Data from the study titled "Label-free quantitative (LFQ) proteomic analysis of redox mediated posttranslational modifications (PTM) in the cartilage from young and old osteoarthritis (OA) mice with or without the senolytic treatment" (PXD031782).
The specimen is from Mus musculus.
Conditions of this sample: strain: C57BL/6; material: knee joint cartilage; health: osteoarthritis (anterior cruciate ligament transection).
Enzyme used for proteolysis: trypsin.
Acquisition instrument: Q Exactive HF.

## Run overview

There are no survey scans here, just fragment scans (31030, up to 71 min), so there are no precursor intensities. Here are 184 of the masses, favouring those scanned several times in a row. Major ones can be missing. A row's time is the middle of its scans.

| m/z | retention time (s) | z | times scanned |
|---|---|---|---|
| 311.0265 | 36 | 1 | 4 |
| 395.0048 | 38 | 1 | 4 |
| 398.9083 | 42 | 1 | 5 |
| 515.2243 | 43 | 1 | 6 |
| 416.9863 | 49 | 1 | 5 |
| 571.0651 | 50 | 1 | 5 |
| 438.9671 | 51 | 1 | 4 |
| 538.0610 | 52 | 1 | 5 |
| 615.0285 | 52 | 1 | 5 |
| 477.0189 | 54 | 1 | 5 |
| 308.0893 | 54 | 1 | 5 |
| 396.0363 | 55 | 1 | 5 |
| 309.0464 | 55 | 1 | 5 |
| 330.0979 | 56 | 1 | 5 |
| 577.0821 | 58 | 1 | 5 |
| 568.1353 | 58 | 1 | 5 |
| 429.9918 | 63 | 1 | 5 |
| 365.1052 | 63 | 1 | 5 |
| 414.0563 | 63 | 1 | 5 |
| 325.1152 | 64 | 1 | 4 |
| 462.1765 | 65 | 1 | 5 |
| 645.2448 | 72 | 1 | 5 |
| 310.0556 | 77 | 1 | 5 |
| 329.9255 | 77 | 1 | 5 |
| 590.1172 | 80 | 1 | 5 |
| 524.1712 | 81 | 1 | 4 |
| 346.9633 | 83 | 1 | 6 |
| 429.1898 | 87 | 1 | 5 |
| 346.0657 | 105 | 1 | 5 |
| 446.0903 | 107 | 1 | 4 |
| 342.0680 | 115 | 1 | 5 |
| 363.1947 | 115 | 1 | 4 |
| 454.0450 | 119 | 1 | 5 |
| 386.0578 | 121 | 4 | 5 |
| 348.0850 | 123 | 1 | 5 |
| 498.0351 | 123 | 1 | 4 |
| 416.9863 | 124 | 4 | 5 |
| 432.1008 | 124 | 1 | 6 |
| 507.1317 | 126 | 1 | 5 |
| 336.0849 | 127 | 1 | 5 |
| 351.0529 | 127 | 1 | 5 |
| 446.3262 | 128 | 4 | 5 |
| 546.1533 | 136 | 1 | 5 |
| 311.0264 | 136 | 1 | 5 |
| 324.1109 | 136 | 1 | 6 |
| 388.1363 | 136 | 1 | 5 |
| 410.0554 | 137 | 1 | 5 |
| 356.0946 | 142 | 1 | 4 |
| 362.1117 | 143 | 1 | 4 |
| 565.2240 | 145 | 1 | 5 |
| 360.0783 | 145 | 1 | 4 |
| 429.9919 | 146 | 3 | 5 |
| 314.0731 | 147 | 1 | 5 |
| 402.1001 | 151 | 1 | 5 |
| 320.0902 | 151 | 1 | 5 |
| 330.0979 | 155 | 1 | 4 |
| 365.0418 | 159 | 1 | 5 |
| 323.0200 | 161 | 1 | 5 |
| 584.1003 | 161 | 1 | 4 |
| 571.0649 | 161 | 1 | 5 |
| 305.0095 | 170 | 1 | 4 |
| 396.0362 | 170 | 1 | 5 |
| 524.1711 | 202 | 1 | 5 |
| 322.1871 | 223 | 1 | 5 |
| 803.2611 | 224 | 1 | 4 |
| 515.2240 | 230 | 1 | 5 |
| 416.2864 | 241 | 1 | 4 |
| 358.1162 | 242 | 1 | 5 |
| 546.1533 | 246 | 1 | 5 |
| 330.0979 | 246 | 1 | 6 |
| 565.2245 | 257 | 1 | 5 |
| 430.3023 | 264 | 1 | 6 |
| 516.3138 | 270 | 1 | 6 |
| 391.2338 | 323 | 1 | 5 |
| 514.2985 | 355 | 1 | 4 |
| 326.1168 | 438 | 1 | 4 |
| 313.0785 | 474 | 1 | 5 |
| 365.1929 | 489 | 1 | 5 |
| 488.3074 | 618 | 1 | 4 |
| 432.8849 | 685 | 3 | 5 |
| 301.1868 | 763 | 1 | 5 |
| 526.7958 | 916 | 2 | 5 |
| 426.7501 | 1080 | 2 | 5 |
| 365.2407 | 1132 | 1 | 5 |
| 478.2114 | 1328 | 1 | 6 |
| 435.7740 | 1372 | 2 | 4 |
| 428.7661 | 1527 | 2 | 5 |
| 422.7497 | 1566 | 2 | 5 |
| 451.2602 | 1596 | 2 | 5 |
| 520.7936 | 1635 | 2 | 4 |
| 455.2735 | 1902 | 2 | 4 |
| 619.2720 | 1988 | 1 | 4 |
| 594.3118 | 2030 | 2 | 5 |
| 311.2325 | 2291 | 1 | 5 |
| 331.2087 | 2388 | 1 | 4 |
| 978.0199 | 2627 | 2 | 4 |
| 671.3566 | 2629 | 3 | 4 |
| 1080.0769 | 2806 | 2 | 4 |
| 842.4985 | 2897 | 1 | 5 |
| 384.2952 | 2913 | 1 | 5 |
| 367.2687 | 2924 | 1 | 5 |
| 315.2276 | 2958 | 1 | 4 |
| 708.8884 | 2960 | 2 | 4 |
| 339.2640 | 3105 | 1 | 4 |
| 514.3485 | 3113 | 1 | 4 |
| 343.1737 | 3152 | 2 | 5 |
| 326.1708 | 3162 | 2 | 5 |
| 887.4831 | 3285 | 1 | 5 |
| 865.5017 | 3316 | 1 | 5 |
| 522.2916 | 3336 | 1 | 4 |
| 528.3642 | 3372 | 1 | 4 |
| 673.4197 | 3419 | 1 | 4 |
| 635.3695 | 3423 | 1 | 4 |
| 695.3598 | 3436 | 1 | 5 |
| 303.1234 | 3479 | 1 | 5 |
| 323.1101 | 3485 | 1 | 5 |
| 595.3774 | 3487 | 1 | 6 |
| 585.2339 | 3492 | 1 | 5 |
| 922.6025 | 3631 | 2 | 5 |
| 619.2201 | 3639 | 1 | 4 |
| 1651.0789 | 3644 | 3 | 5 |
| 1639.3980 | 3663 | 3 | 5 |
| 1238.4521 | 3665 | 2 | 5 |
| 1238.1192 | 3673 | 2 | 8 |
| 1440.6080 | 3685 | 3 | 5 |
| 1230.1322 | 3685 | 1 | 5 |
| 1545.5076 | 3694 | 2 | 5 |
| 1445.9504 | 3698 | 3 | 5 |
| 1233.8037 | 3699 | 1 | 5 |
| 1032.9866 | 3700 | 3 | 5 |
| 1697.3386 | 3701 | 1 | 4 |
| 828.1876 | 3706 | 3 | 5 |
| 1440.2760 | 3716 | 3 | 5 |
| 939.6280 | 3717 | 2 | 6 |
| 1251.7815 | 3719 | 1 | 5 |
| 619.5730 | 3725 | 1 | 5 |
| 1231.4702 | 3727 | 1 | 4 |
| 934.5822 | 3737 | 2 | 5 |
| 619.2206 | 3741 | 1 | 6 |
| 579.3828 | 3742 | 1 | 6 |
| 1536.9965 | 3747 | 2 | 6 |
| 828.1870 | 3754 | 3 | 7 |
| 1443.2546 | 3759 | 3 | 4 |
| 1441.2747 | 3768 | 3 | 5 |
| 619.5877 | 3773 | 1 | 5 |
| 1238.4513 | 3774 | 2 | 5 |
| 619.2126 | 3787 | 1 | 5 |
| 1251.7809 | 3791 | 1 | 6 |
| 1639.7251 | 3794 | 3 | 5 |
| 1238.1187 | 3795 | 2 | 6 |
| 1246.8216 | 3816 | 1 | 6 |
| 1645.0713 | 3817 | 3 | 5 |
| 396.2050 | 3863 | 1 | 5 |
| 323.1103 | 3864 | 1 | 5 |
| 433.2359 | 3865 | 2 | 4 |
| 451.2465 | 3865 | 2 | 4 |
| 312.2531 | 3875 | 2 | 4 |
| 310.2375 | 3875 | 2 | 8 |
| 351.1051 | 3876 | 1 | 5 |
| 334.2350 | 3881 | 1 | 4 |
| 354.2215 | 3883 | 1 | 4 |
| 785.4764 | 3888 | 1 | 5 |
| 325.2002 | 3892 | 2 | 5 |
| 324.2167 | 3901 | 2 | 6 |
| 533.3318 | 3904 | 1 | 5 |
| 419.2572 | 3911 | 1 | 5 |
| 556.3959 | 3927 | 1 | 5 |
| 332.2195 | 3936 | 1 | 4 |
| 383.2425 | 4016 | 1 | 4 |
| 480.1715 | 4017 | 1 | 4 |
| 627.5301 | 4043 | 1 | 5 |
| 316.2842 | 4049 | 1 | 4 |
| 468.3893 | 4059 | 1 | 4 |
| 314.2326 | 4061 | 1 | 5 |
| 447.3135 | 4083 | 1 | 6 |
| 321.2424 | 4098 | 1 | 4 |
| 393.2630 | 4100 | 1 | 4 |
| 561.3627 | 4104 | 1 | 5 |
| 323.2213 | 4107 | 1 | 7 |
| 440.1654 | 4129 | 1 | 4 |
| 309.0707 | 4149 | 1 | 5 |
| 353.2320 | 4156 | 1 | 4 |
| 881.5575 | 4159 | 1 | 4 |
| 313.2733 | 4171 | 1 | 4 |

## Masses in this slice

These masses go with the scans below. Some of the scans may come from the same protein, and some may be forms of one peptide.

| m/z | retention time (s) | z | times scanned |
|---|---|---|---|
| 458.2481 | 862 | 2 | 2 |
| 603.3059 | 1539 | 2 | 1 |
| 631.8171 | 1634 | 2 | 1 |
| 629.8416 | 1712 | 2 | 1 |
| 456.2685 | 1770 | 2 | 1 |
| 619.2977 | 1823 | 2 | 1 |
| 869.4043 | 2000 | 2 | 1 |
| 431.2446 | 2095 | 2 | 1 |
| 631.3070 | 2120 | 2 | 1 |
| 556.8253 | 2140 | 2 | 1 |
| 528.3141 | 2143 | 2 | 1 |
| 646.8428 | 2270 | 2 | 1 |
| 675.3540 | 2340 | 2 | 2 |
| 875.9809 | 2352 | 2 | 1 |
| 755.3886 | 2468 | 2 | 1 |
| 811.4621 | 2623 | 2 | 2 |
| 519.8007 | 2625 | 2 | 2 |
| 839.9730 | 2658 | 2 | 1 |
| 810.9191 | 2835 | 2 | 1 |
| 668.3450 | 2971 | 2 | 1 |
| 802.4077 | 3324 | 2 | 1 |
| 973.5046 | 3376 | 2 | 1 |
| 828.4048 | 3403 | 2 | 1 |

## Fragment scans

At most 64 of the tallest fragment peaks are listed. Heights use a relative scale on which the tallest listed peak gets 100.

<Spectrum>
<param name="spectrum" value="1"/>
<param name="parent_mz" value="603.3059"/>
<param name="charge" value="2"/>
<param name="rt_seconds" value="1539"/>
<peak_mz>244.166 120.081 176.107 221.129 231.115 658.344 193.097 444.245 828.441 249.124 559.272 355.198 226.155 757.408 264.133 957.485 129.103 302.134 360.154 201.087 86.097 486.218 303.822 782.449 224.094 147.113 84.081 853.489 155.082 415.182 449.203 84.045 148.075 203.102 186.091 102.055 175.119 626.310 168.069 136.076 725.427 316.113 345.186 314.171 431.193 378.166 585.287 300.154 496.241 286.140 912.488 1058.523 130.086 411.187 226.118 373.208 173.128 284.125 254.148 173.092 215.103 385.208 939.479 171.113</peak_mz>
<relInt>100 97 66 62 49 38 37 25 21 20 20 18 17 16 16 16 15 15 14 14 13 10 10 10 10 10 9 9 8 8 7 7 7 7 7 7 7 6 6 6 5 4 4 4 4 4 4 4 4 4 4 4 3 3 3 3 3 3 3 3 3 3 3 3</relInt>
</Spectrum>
Candidate peptides:
1) FTEAVVDAEPK - 99%
Source protein: ABI family member 3 binding protein (Abi3bp, A0A338P6S8)
Marked peaks: 84.045 [immonium E-H2O] | 84.081 [immonium K-NH3] | 102.055 [immonium E] | 120.081 [immonium F] | 129.103 [y1-H2O] | 130.086 [y1-NH3] | 147.113 [y1] | 171.113 [int(AV)] | 173.092 [int(EA-CO)] | 201.087 [int(EA)] | 215.103 [int(VD)] | 221.129 [a2] | 226.155 [y2-H2O] | 231.115 [b2-H2O] | 244.166 [y2] | 249.124 [b2] | 284.125 [int(TEA-H2O)] | 286.140 [int(VDA)] | 300.154 [int(EAV)] | 302.134 [int(TEA)] | 314.171 [int(VVD)] | 316.113 [int(DAE)] | 355.198 [y3-H2O] | 360.154 [b3-H2O] | 373.208 [y3] | 378.166 [b3] | 385.208 [int(AVVD)] | 415.182 [int(VDAE)] | 431.193 [b4-H2O] | 444.245 [y4] | 449.203 [b4] | 559.272 [y5] | 658.344 [y6] | 757.408 [y7] | 828.441 [y8] | 939.479 [y9-H2O] | 957.485 [y9]

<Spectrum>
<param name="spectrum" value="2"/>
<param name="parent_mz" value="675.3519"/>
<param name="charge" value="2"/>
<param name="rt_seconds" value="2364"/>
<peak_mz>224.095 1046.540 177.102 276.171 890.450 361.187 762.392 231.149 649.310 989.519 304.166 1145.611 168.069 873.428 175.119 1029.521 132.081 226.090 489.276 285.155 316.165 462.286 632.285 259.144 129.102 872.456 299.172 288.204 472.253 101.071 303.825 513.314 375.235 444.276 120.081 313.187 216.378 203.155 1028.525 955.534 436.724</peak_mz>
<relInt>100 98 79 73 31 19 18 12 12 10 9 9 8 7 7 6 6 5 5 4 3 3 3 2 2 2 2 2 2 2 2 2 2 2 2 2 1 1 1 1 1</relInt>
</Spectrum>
Candidate peptides:
1) (+57.02)-FVGVQLC(+57.02)NSLR - 85%
Source protein: ABI family member 3 binding protein (Abi3bp, A0A338P6S8)
Marked peaks: 101.071 [immonium Q] | 120.081 [immonium F] | 175.119 [y1] | 177.102 [a1] | 276.171 [a2] | 285.155 [int(GVQ)] | 288.204 [y2] | 304.166 [b2] | 361.187 [b3] | 375.235 [y3] | 436.724 [y7-H2O(2+)] | 472.253 [y4-NH3] | 489.276 [y4] | 632.285 [y5-NH3] | 649.310 [y5] | 762.392 [y6] | 873.428 [y7-NH3] | 890.450 [y7] | 989.519 [y8] | 1028.525 [y9-H2O] | 1029.521 [y9-NH3] | 1046.540 [y9] | 1145.611 [y10]

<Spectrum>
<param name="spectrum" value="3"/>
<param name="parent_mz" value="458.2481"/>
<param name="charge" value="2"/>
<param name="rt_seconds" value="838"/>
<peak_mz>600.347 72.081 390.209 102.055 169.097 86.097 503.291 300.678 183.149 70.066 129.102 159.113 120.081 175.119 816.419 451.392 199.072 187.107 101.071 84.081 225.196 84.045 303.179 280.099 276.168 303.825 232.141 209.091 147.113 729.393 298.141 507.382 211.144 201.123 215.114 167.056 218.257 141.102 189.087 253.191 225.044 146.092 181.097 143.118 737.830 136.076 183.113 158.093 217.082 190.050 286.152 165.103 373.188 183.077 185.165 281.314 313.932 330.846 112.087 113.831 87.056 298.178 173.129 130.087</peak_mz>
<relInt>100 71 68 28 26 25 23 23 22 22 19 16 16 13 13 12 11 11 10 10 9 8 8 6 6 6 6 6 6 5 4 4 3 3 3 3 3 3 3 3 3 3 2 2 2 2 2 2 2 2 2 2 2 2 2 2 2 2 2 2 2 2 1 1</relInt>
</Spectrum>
Candidate peptides:
1) VSEPISAGR - 99%
Source protein: ABI family member 3 binding protein (Abi3bp, A0A338P6S8)
Marked peaks: 70.066 [immonium P] | 72.081 [immonium V] | 84.045 [immonium E-H2O] | 86.097 [immonium L/I] | 102.055 [immonium E] | 112.087 [immonium R-NH3] | 158.093 [y1-NH3] | 159.113 [a2] | 169.097 [b2-H2O] | 173.129 [int(IS-CO)] | 175.119 [y1] | 183.113 [int(IS-H2O)] | 183.149 [int(PI-CO)] | 187.107 [b2] | 189.087 [int(SE-CO)] | 199.072 [int(SE-H2O)] | 201.123 [int(IS)] | 211.144 [int(PI)] | 215.114 [y2-NH3] | 217.082 [int(SE)] | 232.141 [y2] | 286.152 [y3-NH3] | 298.141 [b3-H2O] | 298.178 [int(PIS)] | 300.678 [y6(2+)] | 303.179 [y3] | 373.188 [y4-NH3] | 390.209 [y4] | 503.291 [y5] | 600.347 [y6] | 729.393 [y7] | 816.419 [y8]

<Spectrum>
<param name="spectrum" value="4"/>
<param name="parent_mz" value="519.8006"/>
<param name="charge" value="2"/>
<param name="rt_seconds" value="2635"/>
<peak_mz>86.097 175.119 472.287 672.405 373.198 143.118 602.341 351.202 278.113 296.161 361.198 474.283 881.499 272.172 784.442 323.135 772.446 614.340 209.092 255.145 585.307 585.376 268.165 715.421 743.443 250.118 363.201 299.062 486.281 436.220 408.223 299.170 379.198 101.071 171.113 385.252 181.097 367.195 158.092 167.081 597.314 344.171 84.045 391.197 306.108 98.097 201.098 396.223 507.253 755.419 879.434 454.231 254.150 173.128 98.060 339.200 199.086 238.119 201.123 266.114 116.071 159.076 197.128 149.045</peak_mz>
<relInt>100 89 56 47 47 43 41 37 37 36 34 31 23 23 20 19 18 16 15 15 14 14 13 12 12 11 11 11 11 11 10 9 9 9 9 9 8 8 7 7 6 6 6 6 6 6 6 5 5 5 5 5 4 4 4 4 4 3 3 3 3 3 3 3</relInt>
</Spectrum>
Candidate peptides:
1) (-17.03)-QALASISLPR - 99%
Source protein: Myeloperoxidase (Mpo, P11247)
Marked peaks: 84.045 [a1] | 86.097 [immonium L/I] | 101.071 [immonium Q] | 158.092 [y1-NH3] | 159.076 [int(AS)] | 173.128 [int(SI-CO)] | 175.119 [y1] | 201.123 [int(SI)] | 255.145 [y2-NH3] | 268.165 [a3] | 272.172 [y2] | 296.161 [b3] | 339.200 [a4] | 367.195 [b4] | 385.252 [y3] | 436.220 [b5-H2O] | 454.231 [b5] | 472.287 [y4] | 585.376 [y5] | 672.405 [y6] | 743.443 [y7]

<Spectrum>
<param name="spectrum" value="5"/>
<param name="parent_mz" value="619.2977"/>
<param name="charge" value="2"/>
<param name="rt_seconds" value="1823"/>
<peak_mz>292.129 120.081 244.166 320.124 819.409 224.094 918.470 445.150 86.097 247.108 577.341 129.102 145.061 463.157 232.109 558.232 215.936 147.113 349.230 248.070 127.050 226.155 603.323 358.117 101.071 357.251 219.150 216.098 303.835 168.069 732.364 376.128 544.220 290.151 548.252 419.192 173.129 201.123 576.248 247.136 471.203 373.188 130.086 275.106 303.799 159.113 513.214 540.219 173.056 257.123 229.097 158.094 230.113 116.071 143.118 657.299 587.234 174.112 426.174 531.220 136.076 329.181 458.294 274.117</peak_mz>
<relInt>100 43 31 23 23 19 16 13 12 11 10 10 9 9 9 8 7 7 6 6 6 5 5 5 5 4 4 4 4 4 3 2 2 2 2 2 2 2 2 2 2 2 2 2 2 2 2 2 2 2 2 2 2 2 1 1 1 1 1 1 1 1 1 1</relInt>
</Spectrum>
Candidate peptides:
1) (+57.02)-DFVSC(+57.02)NTLPK - 85%
Source protein: Myeloperoxidase (Mpo, P11247)
Marked peaks: 86.097 [immonium L/I] | 120.081 [immonium F] | 129.102 [y1-H2O] | 130.086 [y1-NH3] | 145.061 [a1] | 147.113 [y1] | 173.056 [b1] | 216.098 [int(NT)] | 226.155 [y2-H2O] | 244.166 [y2] | 248.070 [int(SC(+57.02))] | 292.129 [a2] | 320.124 [b2] | 329.181 [int(NTL)] | 357.251 [y3] | 358.117 [int(C(+57.02)NT-H2O)] | 376.128 [int(C(+57.02)NT)] | 419.192 [b3] | 458.294 [y4] | 463.157 [int(SC(+57.02)NT)] | 732.364 [y6] | 819.409 [y7] | 918.470 [y8]

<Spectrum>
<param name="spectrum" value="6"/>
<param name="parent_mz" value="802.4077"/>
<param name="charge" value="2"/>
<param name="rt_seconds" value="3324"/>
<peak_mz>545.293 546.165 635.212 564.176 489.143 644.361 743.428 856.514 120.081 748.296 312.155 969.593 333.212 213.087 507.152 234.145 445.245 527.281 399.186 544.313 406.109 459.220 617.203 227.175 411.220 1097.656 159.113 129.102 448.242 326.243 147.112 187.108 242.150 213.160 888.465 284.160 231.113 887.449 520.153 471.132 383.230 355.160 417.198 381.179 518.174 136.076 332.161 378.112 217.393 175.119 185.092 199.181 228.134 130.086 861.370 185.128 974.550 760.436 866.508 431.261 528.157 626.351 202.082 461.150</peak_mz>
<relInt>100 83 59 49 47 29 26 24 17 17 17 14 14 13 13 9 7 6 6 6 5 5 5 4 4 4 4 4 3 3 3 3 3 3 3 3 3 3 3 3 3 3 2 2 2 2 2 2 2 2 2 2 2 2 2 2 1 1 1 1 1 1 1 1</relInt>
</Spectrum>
Candidate peptides:
1) C(+39.99)DFTGALIVVPDVSK - 70%
Source protein: DNA replication licensing factor MCM6 (Mcm6, P97311), if the peptide is right
Marked peaks: 120.081 [immonium F] | 129.102 [y1-H2O] | 130.086 [y1-NH3] | 147.112 [y1] | 159.113 [int(VS-CO)] | 185.092 [int(PD-CO)] | 185.128 [int(AL)] | 187.108 [int(VS)] | 199.181 [int(LI-CO)] | 213.087 [int(PD)] | 213.160 [int(IV)] | 227.175 [int(LI)] | 234.145 [y2] | 242.150 [int(GAL)] | 312.155 [int(VPD)] | 326.243 [int(LIV)] | 333.212 [y3] | 378.112 [a3] | 399.186 [int(PDVS)] | 406.109 [b3] | 448.242 [y4] | 489.143 [b4-H2O] | 507.152 [b4] | 527.281 [y5-H2O] | 545.293 [y5] | 546.165 [b5-H2O] | 564.176 [b5] | 617.203 [b6-H2O] | 626.351 [y6-H2O] | 635.212 [b6] | 644.361 [y6] | 743.428 [y7] | 748.296 [b7] | 856.514 [y8] | 969.593 [y9] | 1097.656 [y11]

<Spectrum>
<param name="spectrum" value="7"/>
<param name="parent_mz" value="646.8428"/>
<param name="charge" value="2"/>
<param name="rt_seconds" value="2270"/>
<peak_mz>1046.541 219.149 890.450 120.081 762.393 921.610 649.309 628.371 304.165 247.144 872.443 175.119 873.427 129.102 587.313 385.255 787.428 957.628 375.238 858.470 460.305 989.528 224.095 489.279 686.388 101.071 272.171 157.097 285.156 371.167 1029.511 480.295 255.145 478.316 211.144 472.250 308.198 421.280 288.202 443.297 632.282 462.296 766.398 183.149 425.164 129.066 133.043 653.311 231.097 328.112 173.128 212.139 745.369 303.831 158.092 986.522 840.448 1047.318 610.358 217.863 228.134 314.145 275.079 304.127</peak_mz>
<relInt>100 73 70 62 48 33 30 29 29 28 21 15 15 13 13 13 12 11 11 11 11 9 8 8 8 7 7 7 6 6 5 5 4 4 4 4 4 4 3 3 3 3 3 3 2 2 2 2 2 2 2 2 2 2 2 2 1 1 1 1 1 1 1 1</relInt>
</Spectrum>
Compared with scan 2, this peptide measures about 57.02 Da lighter. Recurring here: that scan's y2, y3, y4, y5, y6, y7, y8 and y9. Moved by the same mass: that scan's b2 to 247.144, b3 to 304.165.
Candidate peptides:
1) FVGVQLC(+57.02)NSLR - 99%
Source protein: ABI family member 3 binding protein (Abi3bp, A0A338P6S8)
Marked peaks: 101.071 [immonium Q] | 120.081 [immonium F] | 129.102 [int(VG-CO)] | 133.043 [immonium C(cam)] | 157.097 [int(VG)] | 158.092 [y1-NH3] | 175.119 [y1] | 219.149 [a2] | 228.134 [int(VQ)] | 247.144 [b2] | 275.079 [int(C(+57.02)N)] | 285.156 [int(GVQ)] | 288.202 [y2] | 304.165 [b3] | 375.238 [y3] | 472.250 [y4-NH3] | 489.279 [y4] | 632.282 [y5-NH3] | 649.309 [y5] | 745.369 [y6-NH3] | 762.393 [y6] | 872.443 [y7-H2O] | 873.427 [y7-NH3] | 890.450 [y7] | 989.528 [y8] | 1029.511 [y9-NH3] | 1046.541 [y9]

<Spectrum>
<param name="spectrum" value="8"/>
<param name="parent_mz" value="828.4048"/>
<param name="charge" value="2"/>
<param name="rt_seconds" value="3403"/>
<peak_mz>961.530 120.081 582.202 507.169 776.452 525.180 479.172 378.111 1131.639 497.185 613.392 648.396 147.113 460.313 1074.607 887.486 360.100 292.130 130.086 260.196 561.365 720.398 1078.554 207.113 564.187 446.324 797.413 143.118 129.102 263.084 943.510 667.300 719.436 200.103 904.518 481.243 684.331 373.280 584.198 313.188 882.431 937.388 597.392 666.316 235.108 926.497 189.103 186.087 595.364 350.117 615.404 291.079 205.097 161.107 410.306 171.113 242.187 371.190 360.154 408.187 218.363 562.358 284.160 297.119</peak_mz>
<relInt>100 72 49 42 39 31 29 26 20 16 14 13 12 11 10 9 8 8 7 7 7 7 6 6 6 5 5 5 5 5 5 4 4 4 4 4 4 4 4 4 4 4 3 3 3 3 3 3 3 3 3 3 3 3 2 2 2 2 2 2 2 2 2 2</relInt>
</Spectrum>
Candidate peptides:
1) C(+39.99)FSFGIGQGASTSLIK - 75%
Source protein: von Willebrand factor A domain-containing protein 5A (Vwa5a, Q99KC8), if the peptide is right
Marked peaks: 120.081 [immonium F] | 129.102 [y1-H2O] | 130.086 [y1-NH3] | 143.118 [int(GI-CO)] | 147.113 [y1] | 171.113 [int(GI)] | 186.087 [int(GQ)] | 205.097 [int(FG)] | 207.113 [int(FS-CO)] | 235.108 [int(FS)] | 242.187 [y2-H2O] | 260.196 [y2] | 263.084 [a2] | 291.079 [b2] | 292.130 [int(SFG)] | 350.117 [a3] | 360.100 [b3-H2O] | 373.280 [y3] | 378.111 [b3] | 460.313 [y4] | 497.185 [a4] | 507.169 [b4-H2O] | 525.180 [b4] | 561.365 [y5] | 564.187 [b5-H2O] | 582.202 [b5] | 648.396 [y6] | 719.436 [y7] | 776.452 [y8] | 887.486 [y9-NH3] | 904.518 [y9] | 937.388 [b9] | 943.510 [y10-H2O] | 961.530 [y10] | 1074.607 [y11] | 1131.639 [y12]

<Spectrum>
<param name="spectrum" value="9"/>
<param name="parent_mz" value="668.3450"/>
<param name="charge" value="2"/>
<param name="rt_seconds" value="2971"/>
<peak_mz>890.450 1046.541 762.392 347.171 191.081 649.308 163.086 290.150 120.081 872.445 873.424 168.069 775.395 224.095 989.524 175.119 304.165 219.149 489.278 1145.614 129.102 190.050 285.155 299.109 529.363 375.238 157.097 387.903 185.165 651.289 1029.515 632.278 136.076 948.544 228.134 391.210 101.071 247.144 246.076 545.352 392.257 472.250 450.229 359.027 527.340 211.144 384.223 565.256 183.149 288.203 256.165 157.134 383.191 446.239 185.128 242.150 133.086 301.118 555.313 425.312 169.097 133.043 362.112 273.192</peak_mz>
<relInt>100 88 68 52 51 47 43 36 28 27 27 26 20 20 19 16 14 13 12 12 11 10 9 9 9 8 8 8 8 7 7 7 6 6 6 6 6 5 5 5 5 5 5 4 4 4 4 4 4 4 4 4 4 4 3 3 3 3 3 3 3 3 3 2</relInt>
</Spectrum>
Compared with scan 2, this peptide measures about 14.01 Da lighter. Recurring here: that scan's y3, y4, y5, y6, y7, y8, y9 and y10. Moved by the same mass: that scan's b2 to 290.150, b3 to 347.171.
Candidate peptides:
1) (+43.01)-FVGVQLC(+57.02)NSLR - 90%
Source protein: ABI family member 3 binding protein (Abi3bp, A0A338P6S8)
Marked peaks: 101.071 [immonium Q] | 120.081 [immonium F] | 129.102 [int(VG-CO)] | 133.043 [immonium C(cam)] | 157.097 [int(VG)] | 163.086 [a1] | 175.119 [y1] | 191.081 [b1] | 228.134 [int(VQ)] | 242.150 [int(QL)] | 256.165 [int(VGV)] | 285.155 [int(GVQ)] | 288.203 [y2] | 290.150 [b2] | 347.171 [b3] | 362.112 [int(C(+57.02)NS)] | 375.238 [y3] | 384.223 [int(VGVQ)] | 446.239 [b4] | 472.250 [y4-NH3] | 489.278 [y4] | 632.278 [y5-NH3] | 649.308 [y5] | 762.392 [y6] | 872.445 [y7-H2O] | 873.424 [y7-NH3] | 890.450 [y7] | 989.524 [y8] | 1029.515 [y9-NH3] | 1046.541 [y9] | 1145.614 [y10]

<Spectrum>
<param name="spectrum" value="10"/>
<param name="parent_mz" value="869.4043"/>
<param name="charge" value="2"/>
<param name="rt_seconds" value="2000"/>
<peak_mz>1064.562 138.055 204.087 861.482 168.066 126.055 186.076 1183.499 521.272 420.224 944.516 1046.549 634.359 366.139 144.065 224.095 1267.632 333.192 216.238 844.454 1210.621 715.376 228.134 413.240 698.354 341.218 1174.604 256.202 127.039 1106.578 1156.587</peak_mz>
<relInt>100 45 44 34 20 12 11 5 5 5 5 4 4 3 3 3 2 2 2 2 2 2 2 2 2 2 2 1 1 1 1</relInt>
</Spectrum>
Candidate peptides:
1) LN(+876.32)LTSWK - 90%
Source protein: Myeloperoxidase (Mpo, P11247)
Marked peaks: 138.055 [HexNAc fragment] | 144.065 [HexNAc fragment] | 168.066 [HexNAc-2H2O] | 186.076 [HexNAc-H2O] | 204.087 [HexNAc] | 228.134 [b2] | 333.192 [y2] | 341.218 [b3] | 366.139 [HexHexNAc] | 420.224 [y3] | 521.272 [y4] | 634.359 [y5] | 698.354 [b6-NH3] | 715.376 [b6] | 861.482 [Y0] | 1064.562 [Y1] | 1210.621 [Y1+Fuc] | 1267.632 [Y2]

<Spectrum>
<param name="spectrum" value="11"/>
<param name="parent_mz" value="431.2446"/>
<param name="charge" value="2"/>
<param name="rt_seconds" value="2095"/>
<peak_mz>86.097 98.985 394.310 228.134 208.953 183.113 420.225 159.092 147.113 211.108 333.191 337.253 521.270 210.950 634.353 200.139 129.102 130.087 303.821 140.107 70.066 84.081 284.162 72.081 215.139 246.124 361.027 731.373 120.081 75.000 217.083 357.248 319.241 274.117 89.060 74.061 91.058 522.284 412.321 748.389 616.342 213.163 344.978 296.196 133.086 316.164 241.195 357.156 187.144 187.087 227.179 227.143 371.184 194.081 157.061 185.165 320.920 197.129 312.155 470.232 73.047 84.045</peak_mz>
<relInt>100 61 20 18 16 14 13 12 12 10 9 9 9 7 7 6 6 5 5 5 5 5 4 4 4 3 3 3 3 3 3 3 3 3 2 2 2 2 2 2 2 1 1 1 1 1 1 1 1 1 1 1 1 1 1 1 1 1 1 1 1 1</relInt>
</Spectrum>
Candidate peptides:
1) LNLTSWK - 99%
Source protein: Myeloperoxidase (Mpo, P11247)
Marked peaks: 74.061 [immonium T] | 84.081 [immonium K-NH3] | 86.097 [immonium L/I] | 129.102 [y1-H2O] | 130.087 [y1-NH3] | 147.113 [y1] | 159.092 [immonium W] | 187.144 [int(LT-CO)] | 197.129 [int(LT-H2O)] | 200.139 [a2] | 211.108 [b2-NH3] | 215.139 [int(LT)] | 228.134 [b2] | 246.124 [int(SW-CO)] | 274.117 [int(SW)] | 316.164 [y2-NH3] | 333.191 [y2] | 420.225 [y3] | 521.270 [y4] | 616.342 [y5-H2O] | 634.353 [y5] | 731.373 [y6-NH3] | 748.389 [y6]

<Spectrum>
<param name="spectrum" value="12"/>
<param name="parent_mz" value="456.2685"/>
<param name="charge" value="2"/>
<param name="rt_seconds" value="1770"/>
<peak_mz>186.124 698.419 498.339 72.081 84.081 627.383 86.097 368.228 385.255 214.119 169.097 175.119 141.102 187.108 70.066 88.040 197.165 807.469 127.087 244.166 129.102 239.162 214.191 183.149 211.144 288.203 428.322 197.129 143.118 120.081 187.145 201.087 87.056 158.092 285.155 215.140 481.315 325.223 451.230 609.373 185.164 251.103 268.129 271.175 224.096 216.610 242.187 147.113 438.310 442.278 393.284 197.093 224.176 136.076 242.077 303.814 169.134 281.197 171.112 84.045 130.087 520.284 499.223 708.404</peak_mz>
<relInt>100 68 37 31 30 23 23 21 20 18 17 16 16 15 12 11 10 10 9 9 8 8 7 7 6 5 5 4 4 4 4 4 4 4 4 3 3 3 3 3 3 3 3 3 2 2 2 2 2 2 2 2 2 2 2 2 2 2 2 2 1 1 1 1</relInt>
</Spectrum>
Candidate peptides:
1) NVAELPLR - 99%
Source protein: CD177 antigen (Cd177, Q8R2S8)
Marked peaks: 70.066 [immonium P] | 72.081 [immonium V] | 84.045 [immonium E-H2O] | 86.097 [immonium L/I] | 87.056 [a1] | 143.118 [int(VA-CO)] | 158.092 [y1-NH3] | 171.112 [int(VA)] | 175.119 [y1] | 183.149 [int(LP-CO)] | 186.124 [a2] | 197.093 [b2-NH3] | 201.087 [int(AE)] | 211.144 [int(LP)] | 214.119 [b2] | 268.129 [b3-NH3] | 271.175 [y2-NH3] | 285.155 [b3] | 288.203 [y2] | 368.228 [y3-NH3] | 385.255 [y3] | 481.315 [y4-NH3] | 498.339 [y4] | 609.373 [y5-H2O] | 627.383 [y5] | 698.419 [y6]

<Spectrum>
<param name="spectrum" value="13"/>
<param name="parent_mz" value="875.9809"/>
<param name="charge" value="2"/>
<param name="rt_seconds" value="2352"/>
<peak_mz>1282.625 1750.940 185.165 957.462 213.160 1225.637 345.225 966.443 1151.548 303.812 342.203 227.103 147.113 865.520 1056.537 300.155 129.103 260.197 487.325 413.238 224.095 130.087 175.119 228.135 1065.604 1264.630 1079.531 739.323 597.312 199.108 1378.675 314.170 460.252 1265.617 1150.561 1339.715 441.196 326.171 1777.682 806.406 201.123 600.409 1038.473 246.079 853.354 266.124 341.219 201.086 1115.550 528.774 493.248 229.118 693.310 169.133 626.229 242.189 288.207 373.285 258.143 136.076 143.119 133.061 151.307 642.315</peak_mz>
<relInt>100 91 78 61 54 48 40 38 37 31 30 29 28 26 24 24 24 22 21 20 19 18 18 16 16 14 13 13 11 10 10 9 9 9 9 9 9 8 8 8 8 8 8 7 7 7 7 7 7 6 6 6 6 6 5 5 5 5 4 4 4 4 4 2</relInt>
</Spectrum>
Candidate peptides:
1) LVEALC(+57.02)AEHQINLIK - 99%
Source protein: Small ribosomal subunit protein eS12 (Rps12, P63323)
Marked peaks: 129.103 [y1-H2O] | 130.087 [y1-NH3] | 147.113 [y1] | 185.165 [a2] | 213.160 [b2] | 260.197 [y2] | 300.155 [int(VEA)] | 314.170 [int(EAL)] | 341.219 [int(INL)] | 342.203 [b3] | 373.285 [y3] | 413.238 [b4] | 487.325 [y4] | 493.248 [int(HQIN)] | 600.409 [y5] | 865.520 [y7] | 1065.604 [y9] | 1151.548 [b10] | 1225.637 [y10] | 1264.630 [b11] | 1378.675 [b12]

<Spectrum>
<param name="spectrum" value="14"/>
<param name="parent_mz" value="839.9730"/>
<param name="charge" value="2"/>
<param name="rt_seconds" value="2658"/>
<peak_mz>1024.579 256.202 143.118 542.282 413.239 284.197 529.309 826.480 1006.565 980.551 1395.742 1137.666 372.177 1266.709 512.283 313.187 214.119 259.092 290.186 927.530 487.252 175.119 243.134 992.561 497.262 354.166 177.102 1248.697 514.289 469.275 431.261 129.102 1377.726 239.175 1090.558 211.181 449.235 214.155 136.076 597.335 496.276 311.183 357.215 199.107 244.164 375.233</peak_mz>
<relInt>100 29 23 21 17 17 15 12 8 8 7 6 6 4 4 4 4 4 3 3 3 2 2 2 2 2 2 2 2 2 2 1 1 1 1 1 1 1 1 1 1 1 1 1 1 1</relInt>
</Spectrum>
Candidate peptides:
1) (+57.02)-ILEELPTPTVPGSLR - 70%
Source protein: CD177 antigen (Cd177, Q8R2S8), if the peptide is right
Marked peaks: 143.118 [a1] | 175.119 [y1] | 199.107 [int(PT)] | 243.134 [int(LE)] | 256.202 [a2] | 259.092 [int(EE)] | 284.197 [b2] | 354.166 [int(LEE-H2O)] | 372.177 [int(LEE)] | 375.233 [y3] | 413.239 [b3] | 496.276 [int(PTPTV)] | 512.283 [y5-NH3] | 514.289 [a4] | 529.309 [y5] | 542.282 [b4] | 826.480 [y8] | 927.530 [y9] | 1006.565 [y10-H2O] | 1024.579 [y10] | 1137.666 [y11] | 1248.697 [y12-H2O] | 1266.709 [y12] | 1377.726 [y13-H2O] | 1395.742 [y13]

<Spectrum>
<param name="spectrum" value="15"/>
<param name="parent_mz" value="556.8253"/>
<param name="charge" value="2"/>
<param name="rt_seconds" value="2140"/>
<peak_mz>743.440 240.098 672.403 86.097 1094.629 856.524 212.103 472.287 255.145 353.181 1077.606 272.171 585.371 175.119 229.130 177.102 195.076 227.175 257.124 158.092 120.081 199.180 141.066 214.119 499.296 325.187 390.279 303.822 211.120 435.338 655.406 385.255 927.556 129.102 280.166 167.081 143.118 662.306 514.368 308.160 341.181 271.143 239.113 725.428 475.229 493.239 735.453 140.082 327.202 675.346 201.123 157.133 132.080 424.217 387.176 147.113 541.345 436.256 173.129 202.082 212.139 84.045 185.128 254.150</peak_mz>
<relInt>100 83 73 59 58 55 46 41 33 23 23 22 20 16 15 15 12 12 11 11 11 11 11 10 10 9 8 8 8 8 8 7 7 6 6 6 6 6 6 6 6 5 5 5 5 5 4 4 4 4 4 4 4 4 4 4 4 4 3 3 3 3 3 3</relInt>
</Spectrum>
Candidate peptides:
1) (+57.02)-QALASISLPR - 50%
Source protein: Myeloperoxidase (Mpo, P11247), if the peptide is right
Marked peaks: 84.045 [immonium Q-NH3] | 86.097 [immonium L/I] | 157.133 [int(AL-CO)] | 158.092 [a1] | 173.129 [int(SI-CO)] | 175.119 [y1] | 185.128 [int(AL)] | 201.123 [int(SI)] | 229.130 [a2] | 239.113 [b2-H2O] | 240.098 [b2-NH3] | 255.145 [y2-NH3] | 257.124 [b2] | 272.171 [y2] | 353.181 [b3-NH3] | 385.255 [y3] | 424.217 [b4-NH3] | 472.287 [y4] | 585.371 [y5] | 672.403 [y6] | 725.428 [y7-H2O] | 743.440 [y7] | 856.524 [y8] | 927.556 [y9]

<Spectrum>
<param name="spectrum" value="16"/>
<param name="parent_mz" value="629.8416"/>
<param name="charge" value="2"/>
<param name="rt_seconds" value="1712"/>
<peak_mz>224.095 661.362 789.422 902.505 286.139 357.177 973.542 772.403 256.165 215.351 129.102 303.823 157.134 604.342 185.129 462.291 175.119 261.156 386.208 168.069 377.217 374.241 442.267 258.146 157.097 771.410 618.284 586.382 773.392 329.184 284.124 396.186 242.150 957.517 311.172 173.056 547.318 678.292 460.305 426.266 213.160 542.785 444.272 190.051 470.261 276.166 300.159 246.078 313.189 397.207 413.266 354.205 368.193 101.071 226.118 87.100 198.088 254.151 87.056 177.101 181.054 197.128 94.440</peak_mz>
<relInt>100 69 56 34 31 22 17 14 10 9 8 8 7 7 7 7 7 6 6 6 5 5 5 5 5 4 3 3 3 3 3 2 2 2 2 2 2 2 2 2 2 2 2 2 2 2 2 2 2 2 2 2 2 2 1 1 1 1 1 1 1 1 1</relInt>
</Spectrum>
Candidate peptides:
1) GDIALQGGGLTTR - 99%
Source protein: CD177 antigen (Cd177, Q8R2S8)
Marked peaks: 101.071 [immonium Q] | 157.134 [int(IA-CO)] | 173.056 [b2] | 175.119 [y1] | 185.129 [int(IA)] | 242.150 [int(LQ)] | 258.146 [a3] | 276.166 [y2] | 286.139 [b3] | 313.189 [int(ALQ)] | 329.184 [a4] | 357.177 [b4] | 377.217 [y3] | 386.208 [y8-H2O(2+)] | 442.267 [a5] | 470.261 [b5] | 547.318 [y5] | 604.342 [y6] | 661.362 [y7] | 771.410 [y8-H2O] | 789.422 [y8] | 902.505 [y9] | 973.542 [y10]

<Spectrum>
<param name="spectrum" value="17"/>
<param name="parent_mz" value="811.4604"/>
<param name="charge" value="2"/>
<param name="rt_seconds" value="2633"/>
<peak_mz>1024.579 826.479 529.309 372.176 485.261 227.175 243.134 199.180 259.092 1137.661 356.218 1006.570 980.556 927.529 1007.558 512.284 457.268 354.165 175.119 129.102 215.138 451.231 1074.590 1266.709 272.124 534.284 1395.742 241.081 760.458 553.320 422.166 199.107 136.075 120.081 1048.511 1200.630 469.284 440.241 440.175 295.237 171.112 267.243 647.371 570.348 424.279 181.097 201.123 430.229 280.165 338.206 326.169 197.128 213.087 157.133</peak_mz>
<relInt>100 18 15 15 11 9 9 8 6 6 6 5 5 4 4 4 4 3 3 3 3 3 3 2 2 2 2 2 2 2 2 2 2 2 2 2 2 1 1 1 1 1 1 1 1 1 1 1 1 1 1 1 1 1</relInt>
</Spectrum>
Candidate peptides:
1) ILEELPTPTVPGSLR - 99%
Source protein: CD177 antigen (Cd177, Q8R2S8)
Marked peaks: 171.112 [int(PT-CO)] | 175.119 [y1] | 181.097 [int(PT-H2O)] | 197.128 [int(VP)] | 199.107 [int(PT)] | 199.180 [a2] | 201.123 [int(TV)] | 215.138 [int(LE-CO)] | 227.175 [b2] | 241.081 [int(EE-H2O)] | 243.134 [int(LE)] | 259.092 [int(EE)] | 338.206 [b3-H2O] | 354.165 [int(LEE-H2O)] | 356.218 [b3] | 372.176 [int(LEE)] | 457.268 [a4] | 485.261 [b4] | 512.284 [y5-NH3] | 529.309 [y5] | 826.479 [y8] | 927.529 [y9] | 1006.570 [y10-H2O] | 1007.558 [y10-NH3] | 1024.579 [y10] | 1137.661 [y11] | 1266.709 [y12] | 1395.742 [y13]

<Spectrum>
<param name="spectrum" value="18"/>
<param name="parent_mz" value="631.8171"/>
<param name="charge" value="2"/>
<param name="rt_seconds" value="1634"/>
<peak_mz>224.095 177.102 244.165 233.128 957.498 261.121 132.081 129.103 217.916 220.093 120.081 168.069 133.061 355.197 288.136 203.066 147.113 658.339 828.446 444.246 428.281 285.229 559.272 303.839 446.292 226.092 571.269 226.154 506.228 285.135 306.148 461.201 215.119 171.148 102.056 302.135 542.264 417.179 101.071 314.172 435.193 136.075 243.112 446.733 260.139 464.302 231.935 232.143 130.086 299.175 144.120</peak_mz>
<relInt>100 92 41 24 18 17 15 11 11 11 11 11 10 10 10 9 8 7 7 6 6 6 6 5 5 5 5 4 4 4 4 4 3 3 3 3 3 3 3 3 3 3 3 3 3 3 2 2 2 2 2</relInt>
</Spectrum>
Relative to scan 1, this peptide measures about 57.02 Da heavier. Shared peaks include that scan's y1, y2, y4, y5, y6, y8 and y9. Moved by the same mass: that scan's b2 to 306.148, b3 to 435.193, b4 to 506.228.
Candidate peptides:
1) (+57.02)-FTEAVVDAEPK - 70%
Source protein: ABI family member 3 binding protein (Abi3bp, A0A338P6S8), if the peptide is right
Marked peaks: 102.056 [immonium E] | 120.081 [immonium F] | 129.103 [y1-H2O] | 130.086 [y1-NH3] | 147.113 [y1] | 177.102 [a1] | 226.154 [y2-H2O] | 244.165 [y2] | 288.136 [b2-H2O] | 302.135 [int(TEA)] | 306.148 [b2] | 314.172 [int(VVD)] | 355.197 [y3-H2O] | 417.179 [b3-H2O] | 435.193 [b3] | 444.246 [y4] | 506.228 [b4] | 559.272 [y5] | 658.339 [y6] | 828.446 [y8] | 957.498 [y9]

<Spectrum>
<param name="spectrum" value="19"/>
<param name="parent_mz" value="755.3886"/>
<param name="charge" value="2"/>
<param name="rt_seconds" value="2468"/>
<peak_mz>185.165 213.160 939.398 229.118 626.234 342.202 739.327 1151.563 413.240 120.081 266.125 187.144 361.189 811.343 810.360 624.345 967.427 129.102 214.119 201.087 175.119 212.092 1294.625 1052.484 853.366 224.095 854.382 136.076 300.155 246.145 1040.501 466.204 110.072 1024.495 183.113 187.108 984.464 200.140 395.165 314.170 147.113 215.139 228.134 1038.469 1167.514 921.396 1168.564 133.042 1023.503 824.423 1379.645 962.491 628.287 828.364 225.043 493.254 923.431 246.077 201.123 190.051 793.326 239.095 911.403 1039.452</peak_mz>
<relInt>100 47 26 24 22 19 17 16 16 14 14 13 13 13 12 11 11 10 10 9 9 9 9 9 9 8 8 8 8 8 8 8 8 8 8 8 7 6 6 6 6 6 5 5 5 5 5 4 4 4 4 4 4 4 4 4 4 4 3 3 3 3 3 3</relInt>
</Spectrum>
Relative to scan 13, the neutral mass is about 241.18 Da lighter. Recurring here: that scan's b2, b3, b4 and b10. Moved by the same mass: scan 13's y4 to 246.145 (y2 here), y7 to 624.345 (y5 here), y9 to 824.423 (y7 here), y10 to 984.464 (y8 here).
Candidate peptides:
1) LVEALC(+57.02)AEHQINL - 99%
Source protein: Small ribosomal subunit protein eS12 (Rps12, P63323)
Marked peaks: 110.072 [immonium H] | 133.042 [immonium C(cam)] | 185.165 [a2] | 201.087 [int(EA)] | 213.160 [b2] | 228.134 [y2-H2O] | 229.118 [y2-NH3] | 246.145 [y2] | 266.125 [int(HQ)] | 300.155 [int(VEA)] | 314.170 [int(EAL)] | 342.202 [b3] | 395.165 [int(EHQ)] | 413.240 [b4] | 466.204 [int(AEHQ)] | 493.254 [int(HQIN)] | 624.345 [y5] | 824.423 [y7] | 967.427 [y8-NH3] | 984.464 [y8] | 1023.503 [b9] | 1151.563 [b10] | 1168.564 [y10] | 1379.645 [y12-NH3]

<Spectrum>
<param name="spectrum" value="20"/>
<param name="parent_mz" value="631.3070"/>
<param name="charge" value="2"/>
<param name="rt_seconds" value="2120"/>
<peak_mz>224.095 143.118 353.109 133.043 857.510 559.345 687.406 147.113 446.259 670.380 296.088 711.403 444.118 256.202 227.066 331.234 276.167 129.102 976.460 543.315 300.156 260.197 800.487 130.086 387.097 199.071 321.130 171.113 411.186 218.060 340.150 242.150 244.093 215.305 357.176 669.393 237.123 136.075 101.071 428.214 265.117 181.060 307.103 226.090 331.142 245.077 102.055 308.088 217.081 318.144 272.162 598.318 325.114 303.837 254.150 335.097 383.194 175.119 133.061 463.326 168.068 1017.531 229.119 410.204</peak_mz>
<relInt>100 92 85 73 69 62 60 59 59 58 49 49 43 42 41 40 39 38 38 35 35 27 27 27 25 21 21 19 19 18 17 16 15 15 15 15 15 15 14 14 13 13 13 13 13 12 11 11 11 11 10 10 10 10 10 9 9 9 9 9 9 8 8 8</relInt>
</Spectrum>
Candidate peptides:
1) EDC(+57.02)GLQLDALK - 99%
Source protein: CD177 antigen (Cd177, Q8R2S8)
Marked peaks: 101.071 [immonium Q] | 102.055 [a1] | 129.102 [y1-H2O] | 130.086 [y1-NH3] | 133.043 [immonium C(cam)] | 147.113 [y1] | 217.081 [a2] | 227.066 [b2-H2O] | 245.077 [b2] | 260.197 [y2] | 300.156 [int(LDA)] | 331.142 [int(C(+57.02)GL)] | 331.234 [y3] | 357.176 [int(QLD)] | 387.097 [b3-H2O] | 428.214 [int(QLDA)] | 444.118 [b4-H2O] | 446.259 [y4] | 559.345 [y5] | 669.393 [y6-H2O] | 670.380 [y6-NH3] | 687.406 [y6] | 800.487 [y7] | 857.510 [y8] | 1017.531 [y9]

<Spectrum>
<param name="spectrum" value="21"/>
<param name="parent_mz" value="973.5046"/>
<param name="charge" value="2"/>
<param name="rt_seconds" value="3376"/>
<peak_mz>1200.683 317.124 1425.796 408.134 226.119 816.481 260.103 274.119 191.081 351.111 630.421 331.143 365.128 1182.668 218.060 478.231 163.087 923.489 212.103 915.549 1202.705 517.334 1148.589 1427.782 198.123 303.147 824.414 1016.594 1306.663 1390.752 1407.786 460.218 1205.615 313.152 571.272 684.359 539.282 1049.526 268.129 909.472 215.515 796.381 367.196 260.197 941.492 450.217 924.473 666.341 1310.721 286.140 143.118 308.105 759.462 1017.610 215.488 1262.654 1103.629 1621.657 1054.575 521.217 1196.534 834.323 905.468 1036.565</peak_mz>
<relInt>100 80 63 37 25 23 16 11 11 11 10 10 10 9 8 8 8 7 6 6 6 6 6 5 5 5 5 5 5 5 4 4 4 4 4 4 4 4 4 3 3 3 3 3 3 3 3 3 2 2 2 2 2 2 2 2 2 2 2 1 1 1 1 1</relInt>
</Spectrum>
Candidate peptides:
1) (+43.01)-FC(+57.02)GLPQPSTVGELGTVLK - 90%
Source protein: Myeloperoxidase (Mpo, P11247)
Marked peaks: 163.087 [a1] | 191.081 [b1] | 198.123 [int(PQ-CO)] | 218.060 [int(C(+57.02)G)] | 226.119 [int(PQ)] | 260.197 [y2] | 268.129 [int(PST-H2O)] | 286.140 [int(PST)] | 313.152 [int(QPS)] | 331.143 [int(C(+57.02)GL)] | 351.111 [b2] | 408.134 [b3] | 517.334 [y5] | 521.217 [b4] | 571.272 [int(PSTVGE)] | 630.421 [y6] | 759.462 [y7] | 816.481 [y8] | 915.549 [y9] | 1016.594 [y10] | 1103.629 [y11] | 1182.668 [y12-H2O] | 1200.683 [y12] | 1310.721 [y13-H2O] | 1407.786 [y14-H2O] | 1425.796 [y14]

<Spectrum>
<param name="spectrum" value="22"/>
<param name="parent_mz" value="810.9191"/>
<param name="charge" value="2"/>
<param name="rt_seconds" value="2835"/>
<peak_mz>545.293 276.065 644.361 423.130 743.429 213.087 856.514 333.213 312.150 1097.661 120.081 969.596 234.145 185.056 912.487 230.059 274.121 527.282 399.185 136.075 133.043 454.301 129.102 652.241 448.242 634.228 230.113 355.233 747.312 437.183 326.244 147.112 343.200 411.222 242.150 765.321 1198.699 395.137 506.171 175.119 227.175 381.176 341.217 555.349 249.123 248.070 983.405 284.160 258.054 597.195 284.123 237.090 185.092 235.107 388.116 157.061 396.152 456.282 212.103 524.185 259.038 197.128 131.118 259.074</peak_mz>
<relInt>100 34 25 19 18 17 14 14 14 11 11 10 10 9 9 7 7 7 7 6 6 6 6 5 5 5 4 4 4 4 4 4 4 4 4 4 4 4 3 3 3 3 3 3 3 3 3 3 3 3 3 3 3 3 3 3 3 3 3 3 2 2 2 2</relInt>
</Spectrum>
Candidate peptides:
1) C(+57.02)DFTGALIVVPDVSK - 99%
Source protein: DNA replication licensing factor MCM6 (Mcm6, P97311)
Marked peaks: 120.081 [immonium F] | 129.102 [y1-H2O] | 133.043 [a1] | 147.112 [y1] | 185.092 [int(PD-CO)] | 197.128 [int(VP)] | 212.103 [int(TGA-H2O)] | 213.087 [int(PD)] | 227.175 [int(LI)] | 230.113 [int(TGA)] | 234.145 [y2] | 242.150 [int(GAL)] | 248.070 [a2] | 249.123 [int(FT)] | 258.054 [b2-H2O] | 276.065 [b2] | 326.244 [int(LIV)] | 333.213 [y3] | 343.200 [int(TGAL)] | 355.233 [int(GALI)] | 395.137 [a3] | 399.185 [int(PDVS)] | 411.222 [int(VVPD)] | 423.130 [b3] | 448.242 [y4] | 506.171 [b4-H2O] | 524.185 [b4] | 527.282 [y5-H2O] | 545.293 [y5] | 634.228 [b6-H2O] | 644.361 [y6] | 652.241 [b6] | 743.429 [y7] | 747.312 [b7-H2O] | 765.321 [b7] | 856.514 [y8] | 969.596 [y9] | 1097.661 [y11] | 1198.699 [y12]

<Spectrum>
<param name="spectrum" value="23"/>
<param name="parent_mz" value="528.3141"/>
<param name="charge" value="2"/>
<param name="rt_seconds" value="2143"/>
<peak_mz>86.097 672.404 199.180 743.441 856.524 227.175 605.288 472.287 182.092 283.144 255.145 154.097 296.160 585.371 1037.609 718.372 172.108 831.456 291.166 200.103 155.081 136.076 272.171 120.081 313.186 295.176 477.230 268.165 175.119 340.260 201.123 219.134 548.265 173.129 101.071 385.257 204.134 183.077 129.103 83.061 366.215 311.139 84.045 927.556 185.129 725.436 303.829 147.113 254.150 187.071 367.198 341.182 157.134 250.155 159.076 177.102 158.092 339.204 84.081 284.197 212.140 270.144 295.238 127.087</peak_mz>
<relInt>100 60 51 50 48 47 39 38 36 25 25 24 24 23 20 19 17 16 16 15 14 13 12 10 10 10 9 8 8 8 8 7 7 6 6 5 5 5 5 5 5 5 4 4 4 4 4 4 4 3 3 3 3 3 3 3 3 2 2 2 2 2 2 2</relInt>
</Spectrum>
Compared with scan 4, the neutral mass is about 17.03 Da heavier. The peaks in common include that scan's y1, y2, y3, y4, y5, y6 and y7. Shifted by that mass: that scan's b3 to 313.186.
Candidate peptides:
1) QALASISLPR - 99%
Source protein: Myeloperoxidase (Mpo, P11247)
Marked peaks: 84.045 [immonium Q-NH3] | 86.097 [immonium L/I] | 101.071 [a1] | 157.134 [int(AL-CO)] | 158.092 [y1-NH3] | 159.076 [int(AS)] | 172.108 [a2] | 173.129 [int(SI-CO)] | 175.119 [y1] | 182.092 [b2-H2O] | 183.077 [b2-NH3] | 185.129 [int(AL)] | 200.103 [b2] | 201.123 [int(SI)] | 255.145 [y2-NH3] | 272.171 [y2] | 295.176 [b3-H2O] | 296.160 [b3-NH3] | 313.186 [b3] | 366.215 [b4-H2O] | 367.198 [b4-NH3] | 385.257 [y3] | 472.287 [y4] | 585.371 [y5] | 672.404 [y6] | 725.436 [y7-H2O] | 743.441 [y7] | 856.524 [y8] | 927.556 [y9]

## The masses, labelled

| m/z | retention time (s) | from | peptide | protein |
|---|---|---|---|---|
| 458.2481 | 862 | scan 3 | VSEPISAGR | Abi3bp |
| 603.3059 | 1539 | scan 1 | FTEAVVDAEPK | Abi3bp |
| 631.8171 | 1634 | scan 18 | (+57.02)-FTEAVVDAEPK (uncertain) | Abi3bp, if the peptide is right |
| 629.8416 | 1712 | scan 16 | GDIALQGGGLTTR | Cd177 |
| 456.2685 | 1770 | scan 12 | NVAELPLR | Cd177 |
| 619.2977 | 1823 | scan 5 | (+57.02)-DFVSC(+57.02)NTLPK | Mpo |
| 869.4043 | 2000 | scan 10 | LN(+876.32)LTSWK | Mpo |
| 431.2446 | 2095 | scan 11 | LNLTSWK | Mpo |
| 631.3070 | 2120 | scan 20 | EDC(+57.02)GLQLDALK | Cd177 |
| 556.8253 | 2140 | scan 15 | (+57.02)-QALASISLPR (only a guess) | Mpo, if the peptide is right |
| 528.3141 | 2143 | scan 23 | QALASISLPR | Mpo |
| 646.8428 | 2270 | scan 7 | FVGVQLC(+57.02)NSLR | Abi3bp |
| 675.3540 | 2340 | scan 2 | (+57.02)-FVGVQLC(+57.02)NSLR | Abi3bp |
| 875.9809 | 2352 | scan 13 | LVEALC(+57.02)AEHQINLIK | Rps12 |
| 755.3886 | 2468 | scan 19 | LVEALC(+57.02)AEHQINL | Rps12 |
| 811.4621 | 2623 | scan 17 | ILEELPTPTVPGSLR | Cd177 |
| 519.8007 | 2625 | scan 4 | (-17.03)-QALASISLPR | Mpo |
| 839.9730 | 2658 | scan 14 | (+57.02)-ILEELPTPTVPGSLR (uncertain) | Cd177, if the peptide is right |
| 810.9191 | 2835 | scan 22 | C(+57.02)DFTGALIVVPDVSK | Mcm6 |
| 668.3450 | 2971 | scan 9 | (+43.01)-FVGVQLC(+57.02)NSLR | Abi3bp |
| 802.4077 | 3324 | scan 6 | C(+39.99)DFTGALIVVPDVSK (uncertain) | Mcm6, if the peptide is right |
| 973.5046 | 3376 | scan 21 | (+43.01)-FC(+57.02)GLPQPSTVGELGTVLK | Mpo |
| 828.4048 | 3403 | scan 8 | C(+39.99)FSFGIGQGASTSLIK (uncertain) | Vwa5a, if the peptide is right |

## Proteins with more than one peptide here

- Scans 1, 2, 3, 7 and 9: 3 peptides of ABI family member 3 binding protein (Abi3bp, A0A338P6S8). These scans cover residues 81-91, 1499-1507 and 1538-1548 of its 1637 residues. Scan 18 may belong here too.
- Scans 4, 5, 10, 11, 21 and 23: 4 peptides of Myeloperoxidase (Mpo, P11247). These scans cover residues 579-596, 666-675 and 700-716 of its 718 residues. Scan 15 may belong here too.
- Scans 12, 16, 17 and 20: 4 peptides of CD177 antigen (Cd177, Q8R2S8). These scans cover residues 34-41, 119-133, 391-401 and 733-745 of its 817 residues. Scan 14 may belong here too.
- Scans 13 and 19: 2 peptides of Small ribosomal subunit protein eS12 (Rps12, P63323). These scans cover residues 64-78 of its 132 residues.